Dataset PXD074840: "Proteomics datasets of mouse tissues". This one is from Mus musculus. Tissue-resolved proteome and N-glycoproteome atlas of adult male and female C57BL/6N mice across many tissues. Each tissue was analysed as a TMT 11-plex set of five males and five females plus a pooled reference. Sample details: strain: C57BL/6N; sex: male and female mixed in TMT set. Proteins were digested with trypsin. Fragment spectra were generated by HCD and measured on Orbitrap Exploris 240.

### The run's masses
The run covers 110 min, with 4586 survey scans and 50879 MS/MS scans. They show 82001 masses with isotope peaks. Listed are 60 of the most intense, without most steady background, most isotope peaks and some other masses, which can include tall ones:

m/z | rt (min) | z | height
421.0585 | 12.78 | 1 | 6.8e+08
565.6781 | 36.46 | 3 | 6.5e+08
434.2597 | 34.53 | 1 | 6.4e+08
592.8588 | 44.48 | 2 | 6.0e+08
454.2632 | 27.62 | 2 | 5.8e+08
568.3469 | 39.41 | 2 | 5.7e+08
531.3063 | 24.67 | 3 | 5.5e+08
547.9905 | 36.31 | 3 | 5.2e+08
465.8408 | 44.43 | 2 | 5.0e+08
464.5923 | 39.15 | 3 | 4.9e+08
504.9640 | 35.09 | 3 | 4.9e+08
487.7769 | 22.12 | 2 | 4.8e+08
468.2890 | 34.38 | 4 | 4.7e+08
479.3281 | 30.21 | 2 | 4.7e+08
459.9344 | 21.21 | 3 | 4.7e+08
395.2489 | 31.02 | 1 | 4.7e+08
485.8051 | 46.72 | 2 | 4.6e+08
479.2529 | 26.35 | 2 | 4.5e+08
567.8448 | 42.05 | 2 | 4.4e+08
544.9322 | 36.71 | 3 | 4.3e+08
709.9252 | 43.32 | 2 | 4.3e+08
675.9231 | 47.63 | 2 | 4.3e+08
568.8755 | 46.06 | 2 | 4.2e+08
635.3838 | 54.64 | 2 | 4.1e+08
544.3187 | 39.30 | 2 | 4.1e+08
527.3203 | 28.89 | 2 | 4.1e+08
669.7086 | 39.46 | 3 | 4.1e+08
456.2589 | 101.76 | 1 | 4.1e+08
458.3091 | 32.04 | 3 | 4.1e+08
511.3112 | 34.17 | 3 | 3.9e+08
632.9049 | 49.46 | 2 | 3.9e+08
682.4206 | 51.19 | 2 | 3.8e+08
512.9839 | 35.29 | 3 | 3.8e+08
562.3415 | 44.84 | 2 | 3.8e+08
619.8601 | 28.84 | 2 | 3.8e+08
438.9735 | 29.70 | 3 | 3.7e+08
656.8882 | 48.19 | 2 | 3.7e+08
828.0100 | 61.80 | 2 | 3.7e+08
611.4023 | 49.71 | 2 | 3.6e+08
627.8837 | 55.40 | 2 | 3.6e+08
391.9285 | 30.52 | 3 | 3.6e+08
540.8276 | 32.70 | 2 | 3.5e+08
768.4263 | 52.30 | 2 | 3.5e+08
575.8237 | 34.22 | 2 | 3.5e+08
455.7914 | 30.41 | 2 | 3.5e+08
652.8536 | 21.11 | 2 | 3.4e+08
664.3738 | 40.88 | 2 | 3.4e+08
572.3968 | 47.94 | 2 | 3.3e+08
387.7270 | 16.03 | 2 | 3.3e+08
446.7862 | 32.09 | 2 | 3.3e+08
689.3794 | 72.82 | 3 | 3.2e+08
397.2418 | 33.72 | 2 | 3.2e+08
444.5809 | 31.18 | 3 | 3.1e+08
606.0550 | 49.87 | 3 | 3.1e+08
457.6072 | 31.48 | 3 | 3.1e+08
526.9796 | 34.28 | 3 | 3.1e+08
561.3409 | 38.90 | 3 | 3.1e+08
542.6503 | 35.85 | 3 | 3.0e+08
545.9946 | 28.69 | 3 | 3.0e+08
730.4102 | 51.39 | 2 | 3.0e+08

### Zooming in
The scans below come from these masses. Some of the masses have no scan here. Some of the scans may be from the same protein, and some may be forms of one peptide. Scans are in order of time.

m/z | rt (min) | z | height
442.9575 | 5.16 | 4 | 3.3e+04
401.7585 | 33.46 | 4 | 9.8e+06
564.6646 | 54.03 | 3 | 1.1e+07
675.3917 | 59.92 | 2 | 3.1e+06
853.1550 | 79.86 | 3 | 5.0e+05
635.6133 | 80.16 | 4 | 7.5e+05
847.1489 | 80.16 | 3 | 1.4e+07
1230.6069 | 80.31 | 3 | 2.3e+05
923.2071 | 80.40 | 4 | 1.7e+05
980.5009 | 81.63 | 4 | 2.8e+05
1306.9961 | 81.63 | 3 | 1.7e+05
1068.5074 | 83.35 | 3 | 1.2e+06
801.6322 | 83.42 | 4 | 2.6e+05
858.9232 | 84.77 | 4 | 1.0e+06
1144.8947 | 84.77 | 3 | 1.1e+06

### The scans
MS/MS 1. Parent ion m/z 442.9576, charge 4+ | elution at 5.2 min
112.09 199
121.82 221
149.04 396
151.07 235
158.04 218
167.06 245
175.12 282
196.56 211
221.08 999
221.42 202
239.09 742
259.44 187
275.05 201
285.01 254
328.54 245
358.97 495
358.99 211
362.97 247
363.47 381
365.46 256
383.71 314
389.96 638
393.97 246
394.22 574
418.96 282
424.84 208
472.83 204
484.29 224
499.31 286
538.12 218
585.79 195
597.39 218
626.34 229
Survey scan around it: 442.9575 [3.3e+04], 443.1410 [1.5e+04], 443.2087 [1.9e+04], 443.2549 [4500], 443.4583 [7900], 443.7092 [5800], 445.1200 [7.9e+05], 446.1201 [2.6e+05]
Assigned peaks: none
Suggested sequence: unknown

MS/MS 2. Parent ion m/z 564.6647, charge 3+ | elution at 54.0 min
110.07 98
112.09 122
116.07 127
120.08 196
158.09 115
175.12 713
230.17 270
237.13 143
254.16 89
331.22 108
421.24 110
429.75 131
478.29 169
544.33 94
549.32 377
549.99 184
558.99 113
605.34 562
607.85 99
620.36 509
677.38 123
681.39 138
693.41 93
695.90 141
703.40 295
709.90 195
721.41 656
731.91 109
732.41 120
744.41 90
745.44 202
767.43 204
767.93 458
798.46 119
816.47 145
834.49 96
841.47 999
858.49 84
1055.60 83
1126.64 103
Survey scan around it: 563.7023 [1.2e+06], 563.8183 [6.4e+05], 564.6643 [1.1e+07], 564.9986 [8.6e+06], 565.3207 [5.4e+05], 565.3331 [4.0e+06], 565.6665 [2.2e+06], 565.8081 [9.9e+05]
Assigned peaks: 841.47: y7-NH3, 175.12: y1, 721.41: b5, 605.34: y5, 620.36: b4, 549.32: b3, 703.40: b5-H2O, 230.17: whole tag, 120.08: immonium F, 709.90: b11++, 478.29: b2, 816.47: b6-H2O, 681.39: y12++, 429.75: y7++, 112.09: immonium R-NH3, 158.09: y1-NH3, 558.99: prec-NH3+++, 421.24: y7-NH3++, 331.22: b1, 1126.64: y10-NH3, 607.85: y11++, 834.49: b6, 544.33: b8++, 693.41: a5, 744.41: y6-NH3, 254.16: int PR, 858.49: y7, 1055.60: y9-NH3
Suggested sequence: (+229.16)-TFAATIPRPFSVR 0.99

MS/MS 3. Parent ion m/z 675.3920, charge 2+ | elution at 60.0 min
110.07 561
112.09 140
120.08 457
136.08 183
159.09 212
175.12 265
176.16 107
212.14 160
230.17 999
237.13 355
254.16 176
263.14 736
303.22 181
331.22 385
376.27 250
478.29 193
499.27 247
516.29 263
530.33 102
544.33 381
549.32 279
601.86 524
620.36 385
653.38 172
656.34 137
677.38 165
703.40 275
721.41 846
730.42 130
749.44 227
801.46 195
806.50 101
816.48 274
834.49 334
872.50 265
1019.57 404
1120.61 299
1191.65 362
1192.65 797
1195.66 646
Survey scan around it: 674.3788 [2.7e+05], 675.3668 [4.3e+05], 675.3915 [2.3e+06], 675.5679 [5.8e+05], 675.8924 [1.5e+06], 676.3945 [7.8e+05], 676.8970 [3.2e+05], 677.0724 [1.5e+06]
Compared with scan 2, the neutral mass is about 342.20 Da lighter. Recurring here: that scan's b1, b2, b3, b4, b5, b6 and b8++. Shifted by that mass: scan 2's y5 to 263.14 (y2 here), y7 to 516.29 (y4 here).
Assigned peaks: 230.17: whole tag, 721.41: b5, 263.14: y2, 120.08: immonium F, 1019.57: y9, 331.22: b1, 620.36: b4, 544.33: b8++, 834.49: b6, 549.32: b3, 703.40: b5-H2O, 816.48: b6-H2O, 872.50: y8, 516.29: y4, 499.27: y4-NH3, 801.46: y7, 478.29: b2, 303.22: a1, 254.16: int PR, 112.09: immonium R-NH3, 730.42: y6, 806.50: a6
Suggested sequence: (+229.16)-TFAATIPRPF 0.99

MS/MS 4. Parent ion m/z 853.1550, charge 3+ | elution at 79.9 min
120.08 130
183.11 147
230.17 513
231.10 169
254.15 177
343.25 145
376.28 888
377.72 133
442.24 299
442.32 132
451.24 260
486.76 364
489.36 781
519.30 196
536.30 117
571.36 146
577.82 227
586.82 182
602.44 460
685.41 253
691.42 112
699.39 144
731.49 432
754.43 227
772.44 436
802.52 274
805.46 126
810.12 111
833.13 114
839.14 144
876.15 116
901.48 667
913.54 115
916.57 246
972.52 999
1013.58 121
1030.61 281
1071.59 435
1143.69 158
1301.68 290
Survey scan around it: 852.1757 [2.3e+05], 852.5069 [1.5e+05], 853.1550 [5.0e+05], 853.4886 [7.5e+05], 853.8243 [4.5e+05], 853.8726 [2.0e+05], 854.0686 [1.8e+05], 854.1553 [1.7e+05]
Assigned peaks: 972.52: b7, 376.28: y1, 489.36: y2, 901.48: b6, 230.17: whole tag, 602.44: y3, 772.44: b5, 1071.59: b8, 731.49: y4, 1301.68: b10, 1030.61: y7, 802.52: y5, 685.41: b4, 916.57: y6, 754.43: b5-H2O, 231.10: int TE, 1143.69: y8, 571.36: b3, 343.25: b1, 442.32: b2, 1013.58: y7-NH3
Suggested sequence: (+229.16)-IVENSEAVTEILNNAELLK(+229.16) 0.99

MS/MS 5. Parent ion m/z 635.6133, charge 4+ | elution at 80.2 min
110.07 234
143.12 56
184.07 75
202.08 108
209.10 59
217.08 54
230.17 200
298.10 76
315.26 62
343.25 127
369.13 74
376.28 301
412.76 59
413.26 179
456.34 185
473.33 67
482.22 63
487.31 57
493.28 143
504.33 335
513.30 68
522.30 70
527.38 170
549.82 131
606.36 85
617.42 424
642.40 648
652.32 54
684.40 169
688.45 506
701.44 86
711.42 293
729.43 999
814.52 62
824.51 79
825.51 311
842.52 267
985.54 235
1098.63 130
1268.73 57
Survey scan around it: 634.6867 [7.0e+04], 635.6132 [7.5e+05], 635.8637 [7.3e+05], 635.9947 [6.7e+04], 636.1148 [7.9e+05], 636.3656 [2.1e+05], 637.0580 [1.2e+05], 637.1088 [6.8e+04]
Assigned peaks: 729.43: b5, 642.40: b4, 688.45: y4, 617.42: y3, 504.33: y2, 825.51: y5, 376.28: y1, 711.42: b5-H2O, 842.52: b6, 985.54: y6, 110.07: immonium H, 230.17: whole tag, 456.34: b2, 413.26: y5++, 527.38: b3, 684.40: y10++, 493.28: y6++, 549.82: y7++, 1098.63: y7, 343.25: b1, 202.08: int NS, 701.44: a5, 606.36: y8++, 824.51: b6-H2O, 298.10: int C(+57.02)H, 184.07: int NS-H2O, 369.13: int C(+57.02)HA, 482.22: int LC(+57.02)HA, 315.26: a1, 814.52: a6, 209.10: int HA, 487.31: y2-NH3, 1268.73: y9, 217.08: int SE
Suggested sequence: (+229.16)-ILADSINSEVGILC(+57.02)HALQK(+229.16) 0.99

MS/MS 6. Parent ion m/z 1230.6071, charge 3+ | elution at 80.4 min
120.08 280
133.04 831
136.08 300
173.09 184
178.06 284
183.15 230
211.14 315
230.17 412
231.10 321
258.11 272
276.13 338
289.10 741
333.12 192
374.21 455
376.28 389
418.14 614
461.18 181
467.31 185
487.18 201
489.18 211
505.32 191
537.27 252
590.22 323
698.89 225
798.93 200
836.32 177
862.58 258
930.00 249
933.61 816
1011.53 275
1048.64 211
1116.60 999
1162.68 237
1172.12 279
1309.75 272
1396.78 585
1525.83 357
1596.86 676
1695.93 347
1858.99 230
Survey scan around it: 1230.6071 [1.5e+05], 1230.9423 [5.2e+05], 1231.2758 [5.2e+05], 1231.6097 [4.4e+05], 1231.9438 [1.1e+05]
Assigned peaks: 1116.60: y15++, 133.04: immonium C(cam), 933.61: y4, 289.10: int C(+57.02)Q, 1596.86: y10, 418.14: int C(+57.02)QE, 1396.78: y8, 374.21: int PLY, 230.17: whole tag, 376.28: y1, 1525.83: y9, 1695.93: y11, 276.13: int FQ, 590.22: b5, 231.10: int TE, 211.14: int PL, 136.08: immonium Y, 120.08: immonium F, 1172.12: y16-NH3++, 1011.53: y13++, 1309.75: y7, 258.11: int QE, 862.58: y3, 537.27: int PLYY, 930.00: y12++, 1162.68: y6, 1858.99: y12, 183.15: int PL-CO, 698.89: y8++, 489.18: int AC(+57.02)QE, 1048.64: y5, 798.93: y10++, 333.12: b3, 505.32: y2, 467.31: y4++, 173.09: b2, 461.18: b4, 836.32: b7-H2O
Suggested sequence: TAC(+57.02)QEYTVTEFQPLYYVAESFNDAK(+229.16)EK(+229.16) 0.99

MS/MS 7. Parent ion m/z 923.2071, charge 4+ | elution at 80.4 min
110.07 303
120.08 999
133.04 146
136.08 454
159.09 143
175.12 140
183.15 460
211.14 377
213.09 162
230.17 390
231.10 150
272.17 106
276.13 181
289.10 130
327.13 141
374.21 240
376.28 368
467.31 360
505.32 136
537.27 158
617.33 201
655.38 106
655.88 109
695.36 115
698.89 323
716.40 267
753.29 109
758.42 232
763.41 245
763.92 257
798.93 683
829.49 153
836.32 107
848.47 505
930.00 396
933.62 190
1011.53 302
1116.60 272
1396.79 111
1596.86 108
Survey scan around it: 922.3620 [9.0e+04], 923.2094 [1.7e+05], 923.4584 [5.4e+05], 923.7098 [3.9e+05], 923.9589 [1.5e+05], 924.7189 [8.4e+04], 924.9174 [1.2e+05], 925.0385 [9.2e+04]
Same neutral mass as scan 6, in a different charge state and at about the same time. The peaks in common include that scan's y4++, y8, y8++, y10, y10++, y12++, y13++ and y15++.
Assigned peaks: 120.08: immonium F, 798.93: y10++, 848.47: y11++, 183.15: int PL-CO, 136.08: immonium Y, 930.00: y12++, 230.17: whole tag, 211.14: int PL, 376.28: y1, 467.31: y4++, 698.89: y8++, 1011.53: y13++, 1116.60: y15++, 763.92: y9++ isotope, 763.41: y9++, 374.21: int PLY, 933.62: y4, 276.13: int FQ, 213.09: int TE-H2O, 537.27: int PLYY, 231.10: int TE, 133.04: immonium C(cam), 327.13: int YY, 505.32: y2, 289.10: int C(+57.02)Q, 1396.79: y8, 655.88: y7++ isotope, 753.29: b6, 1596.86: y10, 836.32: b7-H2O, 655.38: y7++
Suggested sequence: TAC(+57.02)QEYTVTEFQPLYYVAESFNDAK(+229.16)EK(+229.16) 0.90

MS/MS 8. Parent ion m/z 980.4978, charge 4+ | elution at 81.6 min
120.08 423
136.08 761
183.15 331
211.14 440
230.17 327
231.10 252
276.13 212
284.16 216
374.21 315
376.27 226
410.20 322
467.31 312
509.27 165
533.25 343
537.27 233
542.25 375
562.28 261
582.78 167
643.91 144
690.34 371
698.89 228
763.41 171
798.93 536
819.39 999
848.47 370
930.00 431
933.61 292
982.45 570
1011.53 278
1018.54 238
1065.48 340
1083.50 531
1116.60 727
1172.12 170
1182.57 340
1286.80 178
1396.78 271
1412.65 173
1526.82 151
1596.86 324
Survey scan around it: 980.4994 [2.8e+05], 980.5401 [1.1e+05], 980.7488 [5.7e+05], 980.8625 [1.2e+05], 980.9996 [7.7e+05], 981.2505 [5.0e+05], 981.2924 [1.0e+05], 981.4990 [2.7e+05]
Against scan 6, the neutral mass is about 229.16 Da heavier. Shared peaks include scan 6's y4++, y8, y8++, y10, y10++, y12++, y13++ and y15++. Moved by the same mass: scan 6's b3 to 562.28, b4 to 690.34, b5 to 819.39.
Assigned peaks: 819.39: b5, 136.08: immonium Y, 1116.60: y15++, 982.45: b6, 798.93: y10++, 1083.50: b7, 211.14: int PL, 930.00: y12++, 120.08: immonium F, 690.34: b4, 848.47: y11++, 1065.48: b7-H2O, 1182.57: b8, 183.15: int PL-CO, 230.17: whole tag, 1596.86: y10, 374.21: int PLY, 467.31: y4++, 933.61: y4, 1011.53: y13++, 1396.78: y8, 562.28: b3, 231.10: int TE, 537.27: int PLYY, 698.89: y8++, 376.27: y1, 276.13: int FQ, 1412.65: b10, 763.41: y9++, 1172.12: y16-NH3++, 509.27: y9+++
Suggested sequence: (+229.16)-TAC(+57.02)QEYTVTEFQPLYYVAESFNDAK(+229.16)EK(+229.16) 0.99

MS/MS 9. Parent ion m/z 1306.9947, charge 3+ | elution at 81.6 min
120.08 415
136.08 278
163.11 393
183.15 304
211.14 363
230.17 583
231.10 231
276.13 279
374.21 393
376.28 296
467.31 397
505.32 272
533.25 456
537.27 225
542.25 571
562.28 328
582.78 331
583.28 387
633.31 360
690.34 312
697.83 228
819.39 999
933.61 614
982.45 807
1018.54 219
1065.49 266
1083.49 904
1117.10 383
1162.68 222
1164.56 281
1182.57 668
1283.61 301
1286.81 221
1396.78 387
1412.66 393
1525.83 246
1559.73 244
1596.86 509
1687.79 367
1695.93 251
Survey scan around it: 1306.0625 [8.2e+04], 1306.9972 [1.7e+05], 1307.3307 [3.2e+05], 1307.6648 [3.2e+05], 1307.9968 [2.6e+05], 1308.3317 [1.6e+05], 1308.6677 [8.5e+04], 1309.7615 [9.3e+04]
The same neutral mass as scan 8, at another charge and at about the same time. Shared peaks include that scan's b7, b8, b10, y1, y4, y4++, y8 and y10.
Assigned peaks: 819.39: b5, 1083.49: b7, 982.45: b6, 1182.57: b8, 933.61: y4, 230.17: whole tag, 1596.86: y10, 120.08: immonium F, 467.31: y4++, 374.21: int PLY, 1412.66: b10, 1396.78: y8, 1687.79: b12, 211.14: int PL, 562.28: b3, 690.34: b4, 183.15: int PL-CO, 1283.61: b9, 376.28: y1, 1164.56: b8-H2O, 276.13: int FQ, 136.08: immonium Y, 505.32: y2, 1065.49: b7-H2O, 1695.93: y11, 1525.83: y9, 1559.73: b11, 231.10: int TE, 537.27: int PLYY, 1162.68: y6
Suggested sequence: (+229.16)-TAC(+57.02)QEYTVTEFQPLYYVAESFNDAK(+229.16)EK(+229.16) 0.99

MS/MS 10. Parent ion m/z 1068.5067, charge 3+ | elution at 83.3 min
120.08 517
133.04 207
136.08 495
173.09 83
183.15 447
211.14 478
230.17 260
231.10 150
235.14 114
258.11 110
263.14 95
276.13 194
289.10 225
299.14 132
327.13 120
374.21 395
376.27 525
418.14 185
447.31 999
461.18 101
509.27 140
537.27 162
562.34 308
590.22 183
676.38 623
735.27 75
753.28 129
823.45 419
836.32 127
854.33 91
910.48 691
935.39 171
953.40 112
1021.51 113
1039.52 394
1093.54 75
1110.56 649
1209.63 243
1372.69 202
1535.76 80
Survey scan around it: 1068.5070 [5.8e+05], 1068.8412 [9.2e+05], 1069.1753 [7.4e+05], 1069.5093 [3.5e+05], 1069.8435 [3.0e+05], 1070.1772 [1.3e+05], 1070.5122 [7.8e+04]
Relative to scan 7, the neutral mass is about 486.30 Da lighter. The peaks in common include scan 7's b6 and y1. Shifted by that mass: that scan's y4 to 447.31 (y2 here), y8 to 910.48 (y6 here), y10 to 1110.56 (y8 here).
Assigned peaks: 447.31: y2, 910.48: y6, 1110.56: y8, 676.38: y4, 376.27: y1, 120.08: immonium F, 136.08: immonium Y, 211.14: int PL, 183.15: int PL-CO, 823.45: y5, 374.21: int PLY, 1039.52: y7, 562.34: y3, 230.17: whole tag, 1209.63: y9, 289.10: int C(+57.02)Q, 133.04: immonium C(cam), 1372.69: y10, 276.13: int FQ, 418.14: int C(+57.02)QE, 590.22: b5, 935.39: b8-H2O, 537.27: int PLYY, 231.10: int TE, 299.14: int YY-CO, 753.28: b6, 836.32: b7-H2O, 327.13: int YY, 235.14: int YV-CO, 1021.51: y7-H2O, 953.40: b8, 258.11: int QE, 461.18: b4, 263.14: int YV, 854.33: b7, 173.09: b2, 1535.76: y11, 1093.54: y8-NH3, 735.27: b6-H2O
Suggested sequence: TAC(+57.02)QEYTVTEFQPLYYVAESFNDAK(+229.16) 0.99

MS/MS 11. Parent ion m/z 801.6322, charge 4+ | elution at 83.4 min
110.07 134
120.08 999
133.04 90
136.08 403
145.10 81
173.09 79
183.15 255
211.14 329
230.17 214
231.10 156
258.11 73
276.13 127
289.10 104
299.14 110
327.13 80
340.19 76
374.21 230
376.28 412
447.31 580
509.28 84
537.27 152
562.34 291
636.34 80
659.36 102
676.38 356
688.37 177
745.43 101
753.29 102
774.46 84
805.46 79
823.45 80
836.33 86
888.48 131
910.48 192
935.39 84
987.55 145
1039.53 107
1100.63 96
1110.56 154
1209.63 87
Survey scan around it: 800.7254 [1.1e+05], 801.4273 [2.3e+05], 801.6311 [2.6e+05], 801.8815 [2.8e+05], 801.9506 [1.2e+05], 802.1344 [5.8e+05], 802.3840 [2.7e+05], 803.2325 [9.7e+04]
The same neutral mass as scan 10, in a different charge state and at about the same time. Shared peaks include scan 10's y2, y3, y4, y5, y6, y7, y8 and y9.
Assigned peaks: 120.08: immonium F, 447.31: y2, 376.28: y1, 136.08: immonium Y, 676.38: y4, 211.14: int PL, 562.34: y3, 183.15: int PL-CO, 374.21: int PLY, 230.17: whole tag, 910.48: y6, 231.10: int TE, 1110.56: y8, 537.27: int PLYY, 276.13: int FQ, 299.14: int YY-CO, 1039.53: y7, 289.10: int C(+57.02)Q, 753.29: b6, 659.36: y4-NH3, 133.04: immonium C(cam), 1209.63: y9, 836.33: b7-H2O, 935.39: b8-H2O, 145.10: a2, 823.45: y5, 636.34: int PLYYV, 327.13: int YY, 173.09: b2, 258.11: int QE
Suggested sequence: TAC(+57.02)QEYTVTEFQPLYYVAESFNDAK(+229.16) 0.90

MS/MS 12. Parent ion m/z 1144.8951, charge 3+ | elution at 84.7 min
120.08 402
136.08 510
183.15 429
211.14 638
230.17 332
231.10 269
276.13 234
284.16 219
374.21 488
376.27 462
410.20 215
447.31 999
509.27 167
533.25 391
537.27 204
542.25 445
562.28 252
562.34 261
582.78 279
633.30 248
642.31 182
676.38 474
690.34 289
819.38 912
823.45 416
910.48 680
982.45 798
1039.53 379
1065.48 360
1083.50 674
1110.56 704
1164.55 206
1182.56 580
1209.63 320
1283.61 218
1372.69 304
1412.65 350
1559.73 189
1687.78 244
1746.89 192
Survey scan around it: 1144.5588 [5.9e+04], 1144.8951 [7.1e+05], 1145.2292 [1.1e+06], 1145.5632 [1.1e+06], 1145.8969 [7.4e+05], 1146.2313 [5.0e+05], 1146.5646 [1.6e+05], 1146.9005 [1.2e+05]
Relative to scan 11, the neutral mass is about 229.16 Da heavier. Recurring here: scan 11's y2, y3, y4, y5, y6, y7, y8 and y9. Moved by the same mass: that scan's b6 to 982.45.
Assigned peaks: 447.31: y2, 819.38: b5, 982.45: b6, 1110.56: y8, 910.48: y6, 1083.50: b7, 211.14: int PL, 1182.56: b8, 136.08: immonium Y, 374.21: int PLY, 676.38: y4, 376.27: y1, 183.15: int PL-CO, 823.45: y5, 120.08: immonium F, 1039.53: y7, 1065.48: b7-H2O, 1412.65: b10, 230.17: whole tag, 1209.63: y9, 1372.69: y10, 690.34: b4, 231.10: int TE, 562.34: y3, 562.28: b3, 1687.78: b12, 276.13: int FQ, 1283.61: b9, 1164.55: b8-H2O, 537.27: int PLYY, 1559.73: b11
Suggested sequence: (+229.16)-TAC(+57.02)QEYTVTEFQPLYYVAESFNDAK(+229.16) 0.99

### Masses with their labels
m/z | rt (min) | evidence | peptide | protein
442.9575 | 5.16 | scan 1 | unknown | -
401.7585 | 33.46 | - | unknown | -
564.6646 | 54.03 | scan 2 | (+229.16)-TFAATIPRPFSVR | Pah
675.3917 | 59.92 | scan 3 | (+229.16)-TFAATIPRPF | Pah
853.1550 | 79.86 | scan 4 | (+229.16)-IVENSEAVTEILNNAELLK(+229.16) | Psmd5
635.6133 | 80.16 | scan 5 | (+229.16)-ILADSINSEVGILC(+57.02)HALQK(+229.16) | Pah
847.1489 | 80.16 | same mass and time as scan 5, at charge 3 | (+229.16)-ILADSINSEVGILC(+57.02)HALQK(+229.16) | Pah
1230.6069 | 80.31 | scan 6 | TAC(+57.02)QEYTVTEFQPLYYVAESFNDAK(+229.16)EK(+229.16) | Pah
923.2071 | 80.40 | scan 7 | TAC(+57.02)QEYTVTEFQPLYYVAESFNDAK(+229.16)EK(+229.16) | Pah
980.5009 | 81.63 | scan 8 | (+229.16)-TAC(+57.02)QEYTVTEFQPLYYVAESFNDAK(+229.16)EK(+229.16) | Pah
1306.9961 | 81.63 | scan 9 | (+229.16)-TAC(+57.02)QEYTVTEFQPLYYVAESFNDAK(+229.16)EK(+229.16) | Pah
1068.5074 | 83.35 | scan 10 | TAC(+57.02)QEYTVTEFQPLYYVAESFNDAK(+229.16) | Pah
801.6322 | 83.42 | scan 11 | TAC(+57.02)QEYTVTEFQPLYYVAESFNDAK(+229.16) | Pah
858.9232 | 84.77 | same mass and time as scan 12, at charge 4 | (+229.16)-TAC(+57.02)QEYTVTEFQPLYYVAESFNDAK(+229.16) | Pah
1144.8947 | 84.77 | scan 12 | (+229.16)-TAC(+57.02)QEYTVTEFQPLYYVAESFNDAK(+229.16) | Pah

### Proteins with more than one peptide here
- Scans 2, 3, 5, 6, 7, 8, 9, 10, 11 and 12: 5 peptides of Phenylalanine-4-hydroxylase (Pah, P16331). These scans cover residues 372-398, 401-413 and 432-450 of its 453 residues.